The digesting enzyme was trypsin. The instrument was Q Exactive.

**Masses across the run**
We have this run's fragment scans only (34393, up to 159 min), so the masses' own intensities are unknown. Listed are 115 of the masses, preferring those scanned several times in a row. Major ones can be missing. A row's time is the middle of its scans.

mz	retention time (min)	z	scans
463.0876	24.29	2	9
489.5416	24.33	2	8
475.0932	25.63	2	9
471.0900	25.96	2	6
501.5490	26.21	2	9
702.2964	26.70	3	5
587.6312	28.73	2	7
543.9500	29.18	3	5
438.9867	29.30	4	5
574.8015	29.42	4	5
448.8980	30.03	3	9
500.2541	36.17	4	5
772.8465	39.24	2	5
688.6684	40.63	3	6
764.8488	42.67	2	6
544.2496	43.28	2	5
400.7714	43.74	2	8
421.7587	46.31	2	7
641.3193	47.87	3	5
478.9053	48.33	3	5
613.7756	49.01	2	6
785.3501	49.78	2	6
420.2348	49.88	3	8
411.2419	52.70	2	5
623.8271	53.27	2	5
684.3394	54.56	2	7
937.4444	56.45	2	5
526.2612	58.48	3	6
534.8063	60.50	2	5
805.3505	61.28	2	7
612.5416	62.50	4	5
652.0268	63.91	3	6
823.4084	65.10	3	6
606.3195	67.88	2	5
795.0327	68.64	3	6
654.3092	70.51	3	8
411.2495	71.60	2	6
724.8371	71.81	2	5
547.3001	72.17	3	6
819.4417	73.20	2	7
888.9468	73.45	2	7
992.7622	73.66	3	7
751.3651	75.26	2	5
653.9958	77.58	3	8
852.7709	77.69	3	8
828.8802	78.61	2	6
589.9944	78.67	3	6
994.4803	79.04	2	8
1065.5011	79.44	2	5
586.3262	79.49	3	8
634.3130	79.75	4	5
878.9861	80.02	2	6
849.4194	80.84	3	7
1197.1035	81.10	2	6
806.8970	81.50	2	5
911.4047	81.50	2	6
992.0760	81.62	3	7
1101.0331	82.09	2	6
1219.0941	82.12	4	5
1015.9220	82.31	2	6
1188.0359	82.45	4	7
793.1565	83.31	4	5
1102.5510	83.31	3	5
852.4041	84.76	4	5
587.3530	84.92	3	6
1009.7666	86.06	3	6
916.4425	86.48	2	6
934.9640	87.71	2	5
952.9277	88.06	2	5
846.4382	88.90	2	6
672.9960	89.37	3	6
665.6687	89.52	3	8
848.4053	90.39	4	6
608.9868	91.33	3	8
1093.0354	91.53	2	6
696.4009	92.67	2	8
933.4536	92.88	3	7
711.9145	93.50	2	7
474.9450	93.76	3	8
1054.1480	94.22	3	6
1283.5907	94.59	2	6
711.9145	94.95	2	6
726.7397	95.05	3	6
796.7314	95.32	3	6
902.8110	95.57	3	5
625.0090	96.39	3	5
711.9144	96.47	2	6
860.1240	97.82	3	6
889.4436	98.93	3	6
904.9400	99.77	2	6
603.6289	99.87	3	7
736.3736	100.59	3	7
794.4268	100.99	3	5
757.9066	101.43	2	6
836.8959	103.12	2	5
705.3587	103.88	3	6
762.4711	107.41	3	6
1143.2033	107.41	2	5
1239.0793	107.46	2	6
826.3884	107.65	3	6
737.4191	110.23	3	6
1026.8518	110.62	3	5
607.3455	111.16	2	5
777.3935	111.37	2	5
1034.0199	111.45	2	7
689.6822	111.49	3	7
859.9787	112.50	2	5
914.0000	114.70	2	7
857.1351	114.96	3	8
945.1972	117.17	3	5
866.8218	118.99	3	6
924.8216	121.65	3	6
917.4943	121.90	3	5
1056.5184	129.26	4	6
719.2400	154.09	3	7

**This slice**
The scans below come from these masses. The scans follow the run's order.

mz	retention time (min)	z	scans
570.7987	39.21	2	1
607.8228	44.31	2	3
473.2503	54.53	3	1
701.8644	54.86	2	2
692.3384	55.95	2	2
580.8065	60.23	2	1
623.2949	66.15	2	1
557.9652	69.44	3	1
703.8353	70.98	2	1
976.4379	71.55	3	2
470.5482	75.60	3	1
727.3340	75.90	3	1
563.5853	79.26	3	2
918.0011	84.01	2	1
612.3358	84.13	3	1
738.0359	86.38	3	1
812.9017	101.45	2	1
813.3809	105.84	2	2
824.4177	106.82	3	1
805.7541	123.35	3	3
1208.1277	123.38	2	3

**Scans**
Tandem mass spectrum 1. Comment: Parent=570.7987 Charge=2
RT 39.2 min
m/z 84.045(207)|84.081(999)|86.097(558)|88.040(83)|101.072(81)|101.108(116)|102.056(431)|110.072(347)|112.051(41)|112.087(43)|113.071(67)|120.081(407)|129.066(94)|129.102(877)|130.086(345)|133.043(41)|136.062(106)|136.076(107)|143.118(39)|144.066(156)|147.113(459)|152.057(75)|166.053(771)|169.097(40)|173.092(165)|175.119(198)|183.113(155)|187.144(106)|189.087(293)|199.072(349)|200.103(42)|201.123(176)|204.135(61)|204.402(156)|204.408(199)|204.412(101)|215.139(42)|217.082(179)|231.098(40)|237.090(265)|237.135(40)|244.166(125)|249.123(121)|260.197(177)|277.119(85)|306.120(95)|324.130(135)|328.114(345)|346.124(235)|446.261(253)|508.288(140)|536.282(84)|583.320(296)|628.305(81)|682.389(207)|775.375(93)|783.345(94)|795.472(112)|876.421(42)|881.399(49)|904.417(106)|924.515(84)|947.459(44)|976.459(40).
Explained peaks: y1 (147.113), y2 (260.197), y4 (446.261), y5 (583.320), y6 (682.389), y7 (795.472), y8 (924.515), b2 (217.082), b3 (346.124), b8 (881.399), y1-H2O (129.102), y1-NH3 (130.086), b2-H2O (199.072), b3-H2O (328.114), a1 (88.040), a2 (189.087), int(HGE-H2O) (306.120), int(HGE) (324.130), immonium E-H2O (84.045), immonium K-NH3 (84.081), immonium L/I (86.097), immonium K (101.108), immonium E (102.056), immonium H (110.072)
Peptide candidates:
1) DTELVHGEIK - 0.99

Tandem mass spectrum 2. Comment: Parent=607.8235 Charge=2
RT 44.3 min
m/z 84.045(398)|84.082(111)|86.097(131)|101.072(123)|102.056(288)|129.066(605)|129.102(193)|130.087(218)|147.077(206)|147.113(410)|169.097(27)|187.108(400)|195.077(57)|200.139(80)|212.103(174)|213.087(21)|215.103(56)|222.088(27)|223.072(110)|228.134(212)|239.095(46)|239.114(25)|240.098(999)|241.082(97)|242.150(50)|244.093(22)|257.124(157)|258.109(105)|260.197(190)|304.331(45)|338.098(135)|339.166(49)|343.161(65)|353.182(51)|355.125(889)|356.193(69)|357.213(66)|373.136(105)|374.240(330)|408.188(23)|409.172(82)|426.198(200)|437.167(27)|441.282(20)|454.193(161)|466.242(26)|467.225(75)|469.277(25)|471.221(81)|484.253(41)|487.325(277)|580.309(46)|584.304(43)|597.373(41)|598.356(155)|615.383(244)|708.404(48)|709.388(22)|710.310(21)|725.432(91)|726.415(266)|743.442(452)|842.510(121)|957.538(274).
Explained peaks: y1 (147.113), y2 (260.197), y3 (374.240), y4 (487.325), y5 (615.383), y6 (743.442), y7 (842.510), y8 (957.538), b2 (258.109), b3 (373.136), y1-H2O (129.102), y1-NH3 (130.087), y3-NH3 (357.213), y5-NH3 (598.356), y6-NH3 (726.415), b2-H2O (240.098), b2-NH3 (241.082), b3-H2O (355.125), b4-H2O (454.193), b6-H2O (710.310), a1 (102.056), int(DV-CO) (187.108), int(VQ-CO) (200.139), int(DV) (215.103), int(VQ) (228.134), int(QL) (242.150), int(QD) (244.093), int(QQ) (257.124), int(QDV) (343.161), int(VQQ) (356.193), int(VQQL) (469.277), int(QDVQ) (471.221), int(QQLN) (484.253), immonium E-H2O (84.045), immonium K-NH3 (84.082), immonium L/I (86.097), immonium Q (101.072)
Peptide candidates:
1) EQDVQQLNIK - 0.99

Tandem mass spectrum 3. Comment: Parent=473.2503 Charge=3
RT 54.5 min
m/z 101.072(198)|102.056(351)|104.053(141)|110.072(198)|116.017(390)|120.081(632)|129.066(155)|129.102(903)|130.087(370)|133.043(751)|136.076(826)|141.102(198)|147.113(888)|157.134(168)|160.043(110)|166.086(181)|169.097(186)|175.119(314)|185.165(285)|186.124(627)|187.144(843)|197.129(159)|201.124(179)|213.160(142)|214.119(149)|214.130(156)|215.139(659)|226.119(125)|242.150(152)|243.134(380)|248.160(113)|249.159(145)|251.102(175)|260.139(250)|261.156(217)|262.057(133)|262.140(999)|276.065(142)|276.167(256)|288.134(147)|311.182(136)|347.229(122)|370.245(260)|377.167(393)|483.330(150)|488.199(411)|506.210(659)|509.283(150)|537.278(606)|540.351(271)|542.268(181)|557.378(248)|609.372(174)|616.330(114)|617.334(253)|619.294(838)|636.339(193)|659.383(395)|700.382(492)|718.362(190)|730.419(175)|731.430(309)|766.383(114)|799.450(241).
Explained peaks: y1 (147.113), y2 (262.140), y3 (377.167), y4 (506.210), y5 (619.294), y6 (718.362), b3 (370.245), b4 (483.330), b5 (540.351), b6 (700.382), b7 (799.450), y1-H2O (129.102), y1-NH3 (130.087), y4-H2O (488.199), immonium Q (101.072), immonium E (102.056), immonium C(cam) (133.043)
Peptide candidates:
1) KLQIGC(+57.02)VIEDDK - 0.99

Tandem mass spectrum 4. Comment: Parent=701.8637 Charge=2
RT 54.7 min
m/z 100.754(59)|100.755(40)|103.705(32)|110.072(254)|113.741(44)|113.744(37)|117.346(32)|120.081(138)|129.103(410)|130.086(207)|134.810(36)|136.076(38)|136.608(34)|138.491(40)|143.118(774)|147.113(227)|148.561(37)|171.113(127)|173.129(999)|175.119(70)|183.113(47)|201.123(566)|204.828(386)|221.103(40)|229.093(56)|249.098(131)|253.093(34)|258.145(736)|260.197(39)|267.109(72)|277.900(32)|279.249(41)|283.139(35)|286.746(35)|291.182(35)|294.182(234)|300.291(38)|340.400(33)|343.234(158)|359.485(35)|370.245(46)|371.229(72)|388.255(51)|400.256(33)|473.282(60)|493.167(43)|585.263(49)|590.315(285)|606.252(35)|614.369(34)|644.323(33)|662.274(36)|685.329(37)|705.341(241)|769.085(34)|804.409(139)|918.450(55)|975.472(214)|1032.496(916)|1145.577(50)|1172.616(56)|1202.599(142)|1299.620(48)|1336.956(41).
Explained peaks: y1 (147.113), y2 (260.197), y3 (388.255), y5 (590.315), y6 (705.341), y7 (804.409), y8 (918.450), y9 (975.472), y10 (1032.496), y11 (1145.577), y12 (1202.599), b2 (201.123), b3 (258.145), b4 (371.229), y1-H2O (129.103), y1-NH3 (130.086), y3-H2O (370.245), b2-H2O (183.113), a2 (173.129), a4 (343.234), int(LG-CO) (143.118), int(LG) (171.113), int(GGN) (229.093)
Peptide candidates:
1) SLGIGGNVDSDQLK - 0.99

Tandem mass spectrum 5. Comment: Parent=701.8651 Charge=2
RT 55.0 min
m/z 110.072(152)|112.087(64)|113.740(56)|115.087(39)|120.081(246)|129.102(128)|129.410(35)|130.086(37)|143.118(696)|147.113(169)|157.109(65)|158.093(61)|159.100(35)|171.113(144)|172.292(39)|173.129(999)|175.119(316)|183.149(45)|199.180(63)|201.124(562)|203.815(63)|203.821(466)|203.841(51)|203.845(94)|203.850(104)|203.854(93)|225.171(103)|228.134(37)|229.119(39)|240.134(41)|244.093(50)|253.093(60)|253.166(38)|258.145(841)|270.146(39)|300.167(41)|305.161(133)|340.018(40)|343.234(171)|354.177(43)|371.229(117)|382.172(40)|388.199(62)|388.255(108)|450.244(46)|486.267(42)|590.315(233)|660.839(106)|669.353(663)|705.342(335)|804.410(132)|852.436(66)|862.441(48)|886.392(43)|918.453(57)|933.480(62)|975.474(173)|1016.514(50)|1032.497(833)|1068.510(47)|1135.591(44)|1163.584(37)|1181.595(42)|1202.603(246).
Same precursor as scan 4 and at about the same time. Recurring here: scan 4's y3, y5, y6, y7, y8, y9, y10 and y12.
Explained peaks: y1 (147.113), y3 (388.255), y5 (590.315), y6 (705.342), y7 (804.410), y8 (918.453), y9 (975.474), y10 (1032.497), y12 (1202.603), b2 (201.124), b3 (258.145), b4 (371.229), y1-H2O (129.102), y1-NH3 (130.086), b3-H2O (240.134), a2 (173.129), a4 (343.234), int(LG-CO) (143.118), int(LG) (171.113), int(GIG) (228.134), int(DQ) (244.093)
Peptide candidates:
1) SLGIGGNVDSDQLK - 0.99

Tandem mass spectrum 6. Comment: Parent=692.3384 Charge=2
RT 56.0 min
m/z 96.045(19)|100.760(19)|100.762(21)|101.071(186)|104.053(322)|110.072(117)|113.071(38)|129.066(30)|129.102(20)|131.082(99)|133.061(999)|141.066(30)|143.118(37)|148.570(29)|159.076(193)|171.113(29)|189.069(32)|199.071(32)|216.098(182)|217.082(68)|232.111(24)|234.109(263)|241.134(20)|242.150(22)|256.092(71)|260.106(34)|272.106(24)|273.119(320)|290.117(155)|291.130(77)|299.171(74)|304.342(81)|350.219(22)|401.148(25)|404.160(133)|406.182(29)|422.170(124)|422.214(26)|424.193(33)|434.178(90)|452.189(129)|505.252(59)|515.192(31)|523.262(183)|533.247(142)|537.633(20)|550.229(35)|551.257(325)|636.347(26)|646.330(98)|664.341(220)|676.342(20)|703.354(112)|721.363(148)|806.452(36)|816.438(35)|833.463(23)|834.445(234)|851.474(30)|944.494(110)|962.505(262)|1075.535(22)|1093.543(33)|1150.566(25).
Explained peaks: no ion series assigned
Peptide candidates: unknown

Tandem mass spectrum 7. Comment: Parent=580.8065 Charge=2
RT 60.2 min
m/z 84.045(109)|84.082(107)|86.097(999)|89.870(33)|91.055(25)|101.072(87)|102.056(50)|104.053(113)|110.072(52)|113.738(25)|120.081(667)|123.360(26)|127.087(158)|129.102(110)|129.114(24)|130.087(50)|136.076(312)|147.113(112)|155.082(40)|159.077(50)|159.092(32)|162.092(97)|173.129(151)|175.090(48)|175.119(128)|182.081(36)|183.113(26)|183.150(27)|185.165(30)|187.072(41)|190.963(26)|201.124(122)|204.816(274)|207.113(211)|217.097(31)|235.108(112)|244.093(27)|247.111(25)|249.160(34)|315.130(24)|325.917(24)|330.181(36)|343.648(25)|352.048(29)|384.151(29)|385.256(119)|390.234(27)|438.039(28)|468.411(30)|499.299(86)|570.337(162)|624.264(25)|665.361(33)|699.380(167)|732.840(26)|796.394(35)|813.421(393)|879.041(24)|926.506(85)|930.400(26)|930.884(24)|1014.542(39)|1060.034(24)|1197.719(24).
Explained peaks: y1 (175.119), y3 (385.256), y4 (499.299), y5 (570.337), y6 (699.380), y7 (813.421), y8 (926.506), b2 (235.108), y7-NH3 (796.394), b2-H2O (217.097), b3-H2O (330.181), a2 (207.113), int(SI-CO) (173.129), int(SI-H2O) (183.113), int(SI) (201.124), int(NE) (244.093), int(NEA) (315.130), immonium E-H2O (84.045), immonium L/I (86.097), immonium E (102.056), immonium F (120.081), immonium R (129.114)
Peptide candidates:
1) FSINEANPIR - 0.99

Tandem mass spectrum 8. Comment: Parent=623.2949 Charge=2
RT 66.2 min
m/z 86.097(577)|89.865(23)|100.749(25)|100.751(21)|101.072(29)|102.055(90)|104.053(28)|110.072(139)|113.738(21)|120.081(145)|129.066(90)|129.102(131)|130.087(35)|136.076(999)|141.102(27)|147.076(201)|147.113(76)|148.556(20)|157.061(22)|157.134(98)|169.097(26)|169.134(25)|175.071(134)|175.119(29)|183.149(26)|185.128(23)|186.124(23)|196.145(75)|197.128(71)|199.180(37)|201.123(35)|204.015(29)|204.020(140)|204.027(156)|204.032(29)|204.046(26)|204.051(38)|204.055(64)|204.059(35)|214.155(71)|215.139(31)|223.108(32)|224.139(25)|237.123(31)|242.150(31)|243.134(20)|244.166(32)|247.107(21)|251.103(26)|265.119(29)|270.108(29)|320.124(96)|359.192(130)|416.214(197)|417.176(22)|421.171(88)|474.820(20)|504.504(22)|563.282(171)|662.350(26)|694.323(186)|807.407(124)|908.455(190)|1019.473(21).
Explained peaks: y1 (147.113), y3 (359.192), y4 (416.214), y5 (563.282), y6 (694.323), y7 (807.407), y8 (908.455), b2 (175.071), y1-H2O (129.102), y1-NH3 (130.087), b2-H2O (157.061), b3-H2O (320.124), b4-H2O (421.171), a2 (147.076), int(TI-H2O) (197.128), int(TI) (215.139), int(SY-CO) (223.108), int(YT-CO) (237.123), int(YT-H2O) (247.107), int(SY) (251.103), int(YT) (265.119), int(GPD) (270.108), int(FGPD) (417.176), immonium L/I (86.097), immonium M (104.053), immonium F (120.081), immonium Y (136.076)
Peptide candidates:
1) SSYTIMFGPDK - 0.99

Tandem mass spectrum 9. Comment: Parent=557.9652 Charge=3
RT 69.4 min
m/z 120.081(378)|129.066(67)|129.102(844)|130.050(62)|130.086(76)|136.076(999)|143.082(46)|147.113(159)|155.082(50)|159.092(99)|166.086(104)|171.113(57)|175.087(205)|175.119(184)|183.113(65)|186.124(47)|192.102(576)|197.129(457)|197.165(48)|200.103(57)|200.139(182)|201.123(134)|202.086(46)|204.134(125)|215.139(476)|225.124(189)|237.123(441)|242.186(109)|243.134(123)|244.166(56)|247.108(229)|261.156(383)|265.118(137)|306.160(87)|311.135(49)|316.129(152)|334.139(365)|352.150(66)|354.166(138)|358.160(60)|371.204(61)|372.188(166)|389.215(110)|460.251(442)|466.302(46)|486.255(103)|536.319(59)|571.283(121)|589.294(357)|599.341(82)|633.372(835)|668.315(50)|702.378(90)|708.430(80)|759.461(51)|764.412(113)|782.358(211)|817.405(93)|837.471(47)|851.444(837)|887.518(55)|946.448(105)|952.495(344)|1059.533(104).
Explained peaks: y1 (147.113), y2 (204.134), y3 (261.156), y4 (389.215), y5 (460.251), y6 (589.294), y7 (702.378), y8 (817.405), y9 (946.448), y10 (1059.533), b2 (243.134), y1-H2O (129.102), y1-NH3 (130.086), y2-H2O (186.124), y4-H2O (371.204), y4-NH3 (372.188), y6-H2O (571.283), b2-H2O (225.124), b3-H2O (354.166), b6-H2O (708.430), b7-H2O (837.471), b8-H2O (952.495), a2 (215.139), int(LED) (358.160), int(KLED) (486.255)
Peptide candidates:
1) ELELKLEDLEAQGGK - 0.99

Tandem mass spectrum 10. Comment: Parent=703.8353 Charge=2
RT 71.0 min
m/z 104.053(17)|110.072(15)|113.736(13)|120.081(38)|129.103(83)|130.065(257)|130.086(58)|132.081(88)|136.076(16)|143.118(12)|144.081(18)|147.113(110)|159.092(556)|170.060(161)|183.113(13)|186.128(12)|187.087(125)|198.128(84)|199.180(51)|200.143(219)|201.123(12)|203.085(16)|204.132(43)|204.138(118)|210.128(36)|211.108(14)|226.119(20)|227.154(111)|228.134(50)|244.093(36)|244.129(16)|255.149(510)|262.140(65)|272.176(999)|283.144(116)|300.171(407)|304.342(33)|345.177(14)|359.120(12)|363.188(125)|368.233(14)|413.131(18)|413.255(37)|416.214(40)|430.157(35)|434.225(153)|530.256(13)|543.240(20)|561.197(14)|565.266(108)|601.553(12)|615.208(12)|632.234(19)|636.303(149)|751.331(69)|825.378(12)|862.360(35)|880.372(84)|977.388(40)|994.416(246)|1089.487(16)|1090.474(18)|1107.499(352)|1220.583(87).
Explained peaks: y1 (147.113), y2 (262.140), y3 (363.188), y4 (434.225), y5 (565.266), y6 (636.303), y7 (751.331), y8 (880.372), y9 (994.416), y10 (1107.499), y11 (1220.583), b2 (300.171), b3 (413.255), y1-H2O (129.103), y1-NH3 (130.086), y2-H2O (244.129), y3-H2O (345.177), y4-H2O (416.214), y8-H2O (862.360), y9-NH3 (977.388), y10-H2O (1089.487), y10-NH3 (1090.474), b7-NH3 (825.378), a2 (272.176), int(AM) (203.085), int(LN) (228.134), int(NE) (244.093), int(NED) (359.120), int(NEDA) (430.157), immonium M (104.053), immonium W (159.092)
Peptide candidates:
1) WLLNEDAMATDK - 0.99

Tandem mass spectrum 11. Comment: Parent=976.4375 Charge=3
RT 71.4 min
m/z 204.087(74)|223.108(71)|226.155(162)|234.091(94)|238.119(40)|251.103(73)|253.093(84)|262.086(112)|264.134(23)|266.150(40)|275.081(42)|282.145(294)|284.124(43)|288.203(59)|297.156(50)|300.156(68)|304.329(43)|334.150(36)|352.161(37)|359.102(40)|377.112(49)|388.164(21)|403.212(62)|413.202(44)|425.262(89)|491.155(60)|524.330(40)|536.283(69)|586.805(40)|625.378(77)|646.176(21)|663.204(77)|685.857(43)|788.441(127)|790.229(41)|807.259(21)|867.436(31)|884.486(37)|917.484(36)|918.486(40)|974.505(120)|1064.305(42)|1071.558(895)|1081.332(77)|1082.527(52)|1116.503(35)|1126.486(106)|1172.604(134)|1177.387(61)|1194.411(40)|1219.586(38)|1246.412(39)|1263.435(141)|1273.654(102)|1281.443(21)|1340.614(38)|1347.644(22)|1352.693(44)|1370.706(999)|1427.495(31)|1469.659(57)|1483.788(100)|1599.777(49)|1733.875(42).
Explained peaks: y2 (288.203), y3 (425.262), y4 (524.330), y5 (625.378), y6 (788.441), y7 (917.484), y8 (974.505), y9 (1071.558), y9^2+ (536.283), y10 (1172.604), y10^2+ (586.805), y11 (1273.654), y12 (1370.706), y12^2+ (685.857), y13 (1483.788), y15 (1733.875), b2 (262.086), b3 (377.112), b4 (491.155), b6 (663.204), b8 (807.259), b10 (1081.332), b11 (1194.411), b12 (1281.443), y12-H2O (1352.693), b3-H2O (359.102), b6-NH3 (646.176), b8-NH3 (790.229), b10-NH3 (1064.305), b11-NH3 (1177.387), b12-H2O (1263.435), b13-NH3 (1427.495), a2 (234.091), int(SY-CO) (223.108), int(SY) (251.103), int(C(+57.02)N) (275.081), int(PTT-H2O) (282.145), int(PGE) (284.124), int(PTT) (300.156), int(C(+57.02)NI) (388.164), y7 isotope (918.486)
Peptide candidates:
1) C(+57.02)TDNGDGSC(+57.02)NISYLPTTPGEYTVHIR - 0.99

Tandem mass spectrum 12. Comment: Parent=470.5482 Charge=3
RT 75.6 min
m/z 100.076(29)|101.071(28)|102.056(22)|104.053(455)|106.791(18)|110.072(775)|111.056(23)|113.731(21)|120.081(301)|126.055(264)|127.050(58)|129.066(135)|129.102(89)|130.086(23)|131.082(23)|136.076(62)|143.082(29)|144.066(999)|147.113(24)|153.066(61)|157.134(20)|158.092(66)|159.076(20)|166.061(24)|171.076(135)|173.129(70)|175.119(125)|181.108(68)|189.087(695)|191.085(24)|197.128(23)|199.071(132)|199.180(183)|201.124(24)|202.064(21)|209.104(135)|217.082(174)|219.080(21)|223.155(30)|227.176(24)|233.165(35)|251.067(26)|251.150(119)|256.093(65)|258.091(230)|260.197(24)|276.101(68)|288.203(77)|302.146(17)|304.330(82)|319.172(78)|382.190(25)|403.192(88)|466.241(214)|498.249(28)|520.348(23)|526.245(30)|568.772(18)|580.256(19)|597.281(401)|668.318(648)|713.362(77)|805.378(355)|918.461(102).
Explained peaks: y1 (175.119), y3 (319.172), y4 (466.241), y5 (597.281), y6 (668.318), y7 (805.378), y7^2+ (403.192), y8 (918.461), y10^2+ (568.772), b2 (217.082), y1-NH3 (158.092), y3-NH3 (302.146), y5-NH3 (580.256), b2-H2O (199.071), b3-H2O (256.093), a2 (189.087), int(TG-CO) (131.082), int(TG) (159.076), int(HA-CO) (181.108), int(SM-CO) (191.085), int(HA) (209.104), int(SM) (219.080), int(LH-CO) (223.155), int(LH) (251.150), int(GSM-H2O) (258.091), int(GSM) (276.101), int(MLH) (382.190), immonium M (104.053), immonium H (110.072), immonium F (120.081)
Peptide candidates:
1) DTGSMLHAMFSGR - 0.99

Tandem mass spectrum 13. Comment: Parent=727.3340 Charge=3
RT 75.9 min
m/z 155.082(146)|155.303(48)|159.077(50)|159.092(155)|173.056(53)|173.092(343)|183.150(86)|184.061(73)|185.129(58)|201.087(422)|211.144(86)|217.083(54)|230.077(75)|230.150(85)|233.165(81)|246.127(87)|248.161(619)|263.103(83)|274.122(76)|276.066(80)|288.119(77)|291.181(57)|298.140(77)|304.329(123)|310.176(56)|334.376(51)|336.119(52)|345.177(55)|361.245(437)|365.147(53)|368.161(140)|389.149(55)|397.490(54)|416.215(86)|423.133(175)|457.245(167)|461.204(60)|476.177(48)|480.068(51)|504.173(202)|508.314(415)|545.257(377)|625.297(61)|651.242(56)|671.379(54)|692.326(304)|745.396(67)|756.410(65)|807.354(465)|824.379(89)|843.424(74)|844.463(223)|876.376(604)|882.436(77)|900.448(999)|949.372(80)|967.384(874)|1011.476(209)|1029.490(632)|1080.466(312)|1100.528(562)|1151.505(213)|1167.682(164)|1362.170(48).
Explained peaks: y2 (248.161), y3 (361.245), y4 (508.314), y5 (671.379), y7 (843.424), y8 (900.448), y9 (1029.490), y10 (1100.528), b3 (345.177), b3^2+ (173.092), b4 (416.215), b5 (545.257), b6 (692.326), b7 (807.354), b8 (967.384), b9 (1080.466), b10 (1151.505), y2-H2O (230.150), y8-H2O (882.436), y9-H2O (1011.476), b8-H2O (949.372), int(GD) (173.056), int(LA) (185.129), int(EA) (201.087), int(SE) (217.083), int(GDG) (230.077), int(C(+57.02)L-CO) (246.127), int(FD) (263.103), int(C(+57.02)L) (274.122), int(DC(+57.02)) (276.066), int(SEA) (288.119), int(DGY) (336.119), int(GYF) (368.161), int(DC(+57.02)L) (389.149), int(FDC(+57.02)) (423.133)
Peptide candidates:
1) KSEAEFDC(+57.02)LAEGDGYFLTK - 0.99

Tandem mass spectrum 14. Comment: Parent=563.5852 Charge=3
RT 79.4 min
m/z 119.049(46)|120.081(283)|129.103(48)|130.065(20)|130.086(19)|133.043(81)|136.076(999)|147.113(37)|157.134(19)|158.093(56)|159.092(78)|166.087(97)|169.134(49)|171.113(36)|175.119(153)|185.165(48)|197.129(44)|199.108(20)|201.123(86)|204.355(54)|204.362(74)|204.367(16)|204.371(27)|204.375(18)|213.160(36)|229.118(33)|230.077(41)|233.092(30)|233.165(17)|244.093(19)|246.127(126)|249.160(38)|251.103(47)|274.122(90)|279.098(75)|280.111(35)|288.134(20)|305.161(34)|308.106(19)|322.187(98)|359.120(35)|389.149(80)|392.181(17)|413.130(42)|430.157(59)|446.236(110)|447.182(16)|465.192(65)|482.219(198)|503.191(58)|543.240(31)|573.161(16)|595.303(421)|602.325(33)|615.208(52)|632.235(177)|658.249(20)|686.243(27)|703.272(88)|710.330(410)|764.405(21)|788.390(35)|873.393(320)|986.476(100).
Explained peaks: y1 (175.119), y2 (322.187), y3 (482.219), y4 (595.303), y5 (710.330), y6 (873.393), y7 (986.476), b2 (274.122), b3 (389.149), b4 (503.191), b5 (632.235), b6 (703.272), y1-NH3 (158.093), y2-NH3 (305.161), y3-NH3 (465.192), b5-NH3 (615.208), b6-NH3 (686.243), a1 (133.043), a2 (246.127), int(ID-CO) (201.123), int(ID) (229.118), int(DN) (230.077), int(NE) (244.093), int(YD-CO) (251.103), int(YD) (279.098), int(C(+57.02)F-CO) (280.111), int(C(+57.02)F) (308.106), int(DNE) (359.120), int(LYD) (392.181), int(DNEA) (430.157), immonium F (120.081), immonium Y (136.076)
Peptide candidates:
1) C(+57.02)IDNEALYDIC(+57.02)FR - 0.99

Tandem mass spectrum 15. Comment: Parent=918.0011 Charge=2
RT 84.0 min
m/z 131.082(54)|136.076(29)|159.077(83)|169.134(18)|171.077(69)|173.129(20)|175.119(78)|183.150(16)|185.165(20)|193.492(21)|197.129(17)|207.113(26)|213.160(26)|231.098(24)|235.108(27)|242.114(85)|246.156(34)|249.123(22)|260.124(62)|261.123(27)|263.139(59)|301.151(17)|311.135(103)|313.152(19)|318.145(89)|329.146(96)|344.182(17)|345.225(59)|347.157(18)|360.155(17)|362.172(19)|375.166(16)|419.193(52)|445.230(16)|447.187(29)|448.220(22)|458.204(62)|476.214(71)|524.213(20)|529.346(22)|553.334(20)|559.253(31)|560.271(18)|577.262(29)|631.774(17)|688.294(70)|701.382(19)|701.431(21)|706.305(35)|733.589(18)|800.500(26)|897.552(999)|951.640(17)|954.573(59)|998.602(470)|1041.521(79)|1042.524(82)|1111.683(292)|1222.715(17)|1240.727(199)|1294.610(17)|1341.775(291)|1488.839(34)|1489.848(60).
Explained peaks: y1 (175.119), y2 (246.156), y3 (345.225), y5 (529.346), y7 (701.431), y8 (800.500), y9 (897.552), y10 (998.602), y11 (1111.683), y12 (1240.727), y13 (1341.775), y14 (1488.839), b2 (159.077), b3 (260.124), b4 (347.157), y12-H2O (1222.715), b3-H2O (242.114), b4-H2O (329.146), b5-H2O (476.214), b6-H2O (577.262), b7-H2O (706.305), a2 (131.082), int(PV-CO) (169.134), int(IV-CO) (185.165), int(PV) (197.129), int(SF-CO) (207.113), int(IV) (213.160), int(TE) (231.098), int(SF) (235.108), int(FT) (249.123), int(TEL) (344.182), int(TELT) (445.230), int(PVATAI) (553.334), y14 isotope (1489.848)
Peptide candidates:
1) SATSFTELTPVATAIVAR - 0.99

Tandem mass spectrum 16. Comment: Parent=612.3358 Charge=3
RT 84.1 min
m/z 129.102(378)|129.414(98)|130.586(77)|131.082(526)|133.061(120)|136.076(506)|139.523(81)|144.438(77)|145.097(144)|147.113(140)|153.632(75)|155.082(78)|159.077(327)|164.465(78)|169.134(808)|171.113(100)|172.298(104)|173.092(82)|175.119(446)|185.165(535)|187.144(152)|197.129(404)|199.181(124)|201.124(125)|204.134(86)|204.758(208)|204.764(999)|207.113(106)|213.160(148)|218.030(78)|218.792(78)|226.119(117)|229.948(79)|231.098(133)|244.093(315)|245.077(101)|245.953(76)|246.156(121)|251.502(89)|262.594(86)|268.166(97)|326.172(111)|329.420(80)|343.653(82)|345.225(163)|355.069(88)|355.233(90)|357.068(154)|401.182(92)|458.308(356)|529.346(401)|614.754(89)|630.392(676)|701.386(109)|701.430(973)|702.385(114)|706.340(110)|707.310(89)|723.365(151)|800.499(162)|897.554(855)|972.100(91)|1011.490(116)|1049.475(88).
Same neutral mass as scan 15, in a different charge state and at about the same time. Recurring here: scan 15's b2, y1, y2, y3, y5, y7, y8 and y9.
Explained peaks: y1 (175.119), y2 (246.156), y3 (345.225), y4 (458.308), y5 (529.346), y6 (630.392), y7 (701.430), y8 (800.499), y9 (897.554), b2 (159.077), a2 (131.082), int(PVA) (268.166), int(AIVA) (355.233)
Peptide candidates:
1) SATSFTELTPVATAIVAR - 0.99

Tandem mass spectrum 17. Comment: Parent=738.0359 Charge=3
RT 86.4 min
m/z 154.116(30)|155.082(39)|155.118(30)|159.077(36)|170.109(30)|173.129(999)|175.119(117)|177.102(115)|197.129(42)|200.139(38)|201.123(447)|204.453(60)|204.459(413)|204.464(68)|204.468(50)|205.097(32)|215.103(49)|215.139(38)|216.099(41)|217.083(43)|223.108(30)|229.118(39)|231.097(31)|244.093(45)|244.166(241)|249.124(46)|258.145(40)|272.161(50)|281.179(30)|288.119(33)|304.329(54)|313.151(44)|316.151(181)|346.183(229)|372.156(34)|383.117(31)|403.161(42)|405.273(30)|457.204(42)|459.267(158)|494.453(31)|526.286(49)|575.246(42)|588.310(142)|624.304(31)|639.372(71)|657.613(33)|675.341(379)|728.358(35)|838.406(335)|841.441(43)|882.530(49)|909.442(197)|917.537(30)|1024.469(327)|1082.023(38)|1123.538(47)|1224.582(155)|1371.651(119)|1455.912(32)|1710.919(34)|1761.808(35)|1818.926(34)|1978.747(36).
Explained peaks: y1 (175.119), y3 (346.183), y4 (459.267), y5 (588.310), y6 (675.341), y7 (838.406), y8 (909.442), y9 (1024.469), y10 (1123.538), y11 (1224.582), y12 (1371.651), b2 (201.123), b3 (272.161), b8 (728.358), b9 (841.441), a2 (173.129), a3 (244.166), int(GP) (155.082), int(AS) (159.077), int(VD) (215.103), int(TN) (216.099), int(SE) (217.083), int(FT) (249.124), int(PTN) (313.151), int(TVD) (316.151)
Peptide candidates:
1) SIASGPTNIFTVDAYSELGNR - 0.99

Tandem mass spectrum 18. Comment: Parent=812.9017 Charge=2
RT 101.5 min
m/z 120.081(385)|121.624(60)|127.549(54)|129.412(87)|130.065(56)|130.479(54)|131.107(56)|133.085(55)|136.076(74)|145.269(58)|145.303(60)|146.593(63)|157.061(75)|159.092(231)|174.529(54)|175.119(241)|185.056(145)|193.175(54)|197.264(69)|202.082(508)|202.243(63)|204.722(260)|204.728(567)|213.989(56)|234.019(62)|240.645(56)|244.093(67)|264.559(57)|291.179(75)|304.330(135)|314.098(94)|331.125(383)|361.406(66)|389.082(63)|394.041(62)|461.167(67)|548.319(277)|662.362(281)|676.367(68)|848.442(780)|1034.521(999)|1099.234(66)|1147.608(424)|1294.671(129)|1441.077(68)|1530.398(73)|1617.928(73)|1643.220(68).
Explained peaks: no ion series assigned
Peptide candidates: not identified

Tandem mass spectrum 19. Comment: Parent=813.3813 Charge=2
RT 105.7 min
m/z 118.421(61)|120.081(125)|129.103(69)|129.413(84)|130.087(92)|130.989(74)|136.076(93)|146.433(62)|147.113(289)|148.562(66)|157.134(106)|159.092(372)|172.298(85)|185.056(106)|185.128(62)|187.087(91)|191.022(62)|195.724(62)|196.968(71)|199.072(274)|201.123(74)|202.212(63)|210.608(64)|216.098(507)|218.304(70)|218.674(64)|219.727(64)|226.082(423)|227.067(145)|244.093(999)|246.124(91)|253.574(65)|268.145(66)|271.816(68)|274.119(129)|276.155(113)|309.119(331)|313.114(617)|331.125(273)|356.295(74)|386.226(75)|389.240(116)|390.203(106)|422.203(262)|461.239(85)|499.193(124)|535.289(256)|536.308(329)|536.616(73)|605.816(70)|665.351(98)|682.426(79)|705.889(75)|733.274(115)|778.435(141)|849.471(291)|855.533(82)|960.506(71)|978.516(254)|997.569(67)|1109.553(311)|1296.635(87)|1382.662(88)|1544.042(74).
Explained peaks: no ion series assigned
Peptide candidates: not identified

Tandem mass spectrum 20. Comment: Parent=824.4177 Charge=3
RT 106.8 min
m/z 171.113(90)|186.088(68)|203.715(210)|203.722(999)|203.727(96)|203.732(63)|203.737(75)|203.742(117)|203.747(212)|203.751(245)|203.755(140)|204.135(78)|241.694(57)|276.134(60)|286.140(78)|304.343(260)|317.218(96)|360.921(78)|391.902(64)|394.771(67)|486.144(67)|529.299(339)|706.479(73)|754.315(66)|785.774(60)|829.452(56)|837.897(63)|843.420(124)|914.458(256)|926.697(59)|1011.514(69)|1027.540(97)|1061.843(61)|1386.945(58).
Explained peaks: y2 (204.135), y3 (317.218), y5 (529.299), y8 (843.420), y9 (914.458), y10 (1027.540), b2 (171.113), b3 (286.140)
Peptide candidates:
1) GLDYYTGVIYEAVLAGEQPDLGK - 0.90

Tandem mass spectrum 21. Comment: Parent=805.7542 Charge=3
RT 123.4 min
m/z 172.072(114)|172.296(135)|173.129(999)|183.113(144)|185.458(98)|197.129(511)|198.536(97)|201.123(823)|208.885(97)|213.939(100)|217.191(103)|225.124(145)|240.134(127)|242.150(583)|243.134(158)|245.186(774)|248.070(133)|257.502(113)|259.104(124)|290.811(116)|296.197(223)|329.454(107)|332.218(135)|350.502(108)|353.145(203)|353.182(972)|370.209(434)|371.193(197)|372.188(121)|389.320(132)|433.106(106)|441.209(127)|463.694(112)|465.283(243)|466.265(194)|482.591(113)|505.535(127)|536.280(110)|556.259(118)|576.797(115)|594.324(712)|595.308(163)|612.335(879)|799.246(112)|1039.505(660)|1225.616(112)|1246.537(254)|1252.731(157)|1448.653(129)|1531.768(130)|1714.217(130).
Explained peaks: y2 (245.186), y3 (332.218), b2 (242.150), b3 (370.209), b5 (612.335), b10 (1039.505), b2-NH3 (225.124), b3-NH3 (353.182), b4-H2O (465.283), b4-NH3 (466.265), b5-H2O (594.324), b5-NH3 (595.308), int(NG) (172.072), int(LS-CO) (173.129), int(LS-H2O) (183.113), int(LS) (201.123), int(LE) (243.134), int(SC(+57.02)) (248.070), int(SNG) (259.104), int(QLE) (371.193), int(LSNG) (372.188)
Peptide candidates:
1) QLQLEPDGTGLSC(+57.02)SLSNGLLSLL - 0.90

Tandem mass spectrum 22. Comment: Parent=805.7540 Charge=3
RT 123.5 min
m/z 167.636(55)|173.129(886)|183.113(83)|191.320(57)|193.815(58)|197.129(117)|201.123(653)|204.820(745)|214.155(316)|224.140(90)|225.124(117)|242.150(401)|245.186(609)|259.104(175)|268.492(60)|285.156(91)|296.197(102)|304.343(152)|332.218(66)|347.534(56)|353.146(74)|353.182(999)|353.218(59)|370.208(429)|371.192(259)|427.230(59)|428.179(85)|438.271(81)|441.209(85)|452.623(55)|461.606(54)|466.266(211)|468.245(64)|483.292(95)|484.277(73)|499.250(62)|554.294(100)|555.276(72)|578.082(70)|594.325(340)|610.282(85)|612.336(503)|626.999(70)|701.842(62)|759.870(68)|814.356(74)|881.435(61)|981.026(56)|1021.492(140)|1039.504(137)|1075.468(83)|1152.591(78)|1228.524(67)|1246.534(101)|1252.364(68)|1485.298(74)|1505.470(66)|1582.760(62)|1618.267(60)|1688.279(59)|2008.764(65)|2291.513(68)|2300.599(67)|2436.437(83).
The same precursor as scan 21 and at about the same time. Recurring here: scan 21's b2, b3, b5, b10, y2 and y3.
Explained peaks: y2 (245.186), y3 (332.218), b2 (242.150), b3 (370.208), b4 (483.292), b5 (612.336), b8 (881.435), b10 (1039.504), b11 (1152.591), b2-H2O (224.140), b2-NH3 (225.124), b3-NH3 (353.182), b4-NH3 (466.266), b5-H2O (594.325), b10-H2O (1021.492), a2 (214.155), int(LS-CO) (173.129), int(LS-H2O) (183.113), int(LS) (201.123), int(SNG) (259.104), int(NGL) (285.156), int(QLE) (371.192), int(PDGTG) (428.179), int(QLEP) (468.245), int(LQLE) (484.277)
Peptide candidates:
1) QLQLEPDGTGLSC(+57.02)SLSNGLLSLL - 0.90

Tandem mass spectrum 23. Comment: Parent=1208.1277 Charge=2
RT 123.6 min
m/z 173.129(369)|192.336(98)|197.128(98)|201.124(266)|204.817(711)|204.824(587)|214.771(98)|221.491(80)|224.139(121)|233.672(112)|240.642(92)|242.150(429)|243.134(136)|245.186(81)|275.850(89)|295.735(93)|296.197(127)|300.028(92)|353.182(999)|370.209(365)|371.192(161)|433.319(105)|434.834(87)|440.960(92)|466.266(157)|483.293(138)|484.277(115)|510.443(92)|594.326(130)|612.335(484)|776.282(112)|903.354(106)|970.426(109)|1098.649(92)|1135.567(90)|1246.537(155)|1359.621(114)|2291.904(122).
The same neutral mass as scan 21, at another charge and at about the same time. Shared peaks include scan 21's b2, b3, b5 and y2.
Explained peaks: y2 (245.186), b2 (242.150), b3 (370.209), b4 (483.293), b5 (612.335), b2-H2O (224.139), b3-NH3 (353.182), b4-NH3 (466.266), b5-H2O (594.326), b11-NH3 (1135.567), int(QLE) (371.192), int(LQLE) (484.277)
Peptide candidates:
1) QLQLEPDGTGLSC(+57.02)SLSNGLLSLL - 0.60

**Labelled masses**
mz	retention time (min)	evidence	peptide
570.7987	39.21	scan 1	DTELVHGEIK
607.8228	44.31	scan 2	EQDVQQLNIK
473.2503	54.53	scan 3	KLQIGC(+57.02)VIEDDK
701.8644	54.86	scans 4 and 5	SLGIGGNVDSDQLK
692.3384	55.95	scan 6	unknown
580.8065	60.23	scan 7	FSINEANPIR
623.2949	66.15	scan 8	SSYTIMFGPDK
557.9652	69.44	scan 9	ELELKLEDLEAQGGK
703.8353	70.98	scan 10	WLLNEDAMATDK
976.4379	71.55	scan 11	C(+57.02)TDNGDGSC(+57.02)NISYLPTTPGEYTVHIR
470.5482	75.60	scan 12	DTGSMLHAMFSGR
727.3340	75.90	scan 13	KSEAEFDC(+57.02)LAEGDGYFLTK
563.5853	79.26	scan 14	C(+57.02)IDNEALYDIC(+57.02)FR
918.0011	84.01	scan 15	SATSFTELTPVATAIVAR
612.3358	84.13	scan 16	SATSFTELTPVATAIVAR
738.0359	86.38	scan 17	SIASGPTNIFTVDAYSELGNR
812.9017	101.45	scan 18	unknown
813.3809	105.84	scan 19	unknown
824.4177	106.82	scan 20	GLDYYTGVIYEAVLAGEQPDLGK
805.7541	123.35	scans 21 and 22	QLQLEPDGTGLSC(+57.02)SLSNGLLSLL
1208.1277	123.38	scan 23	QLQLEPDGTGLSC(+57.02)SLSNGLLSLL (uncertain)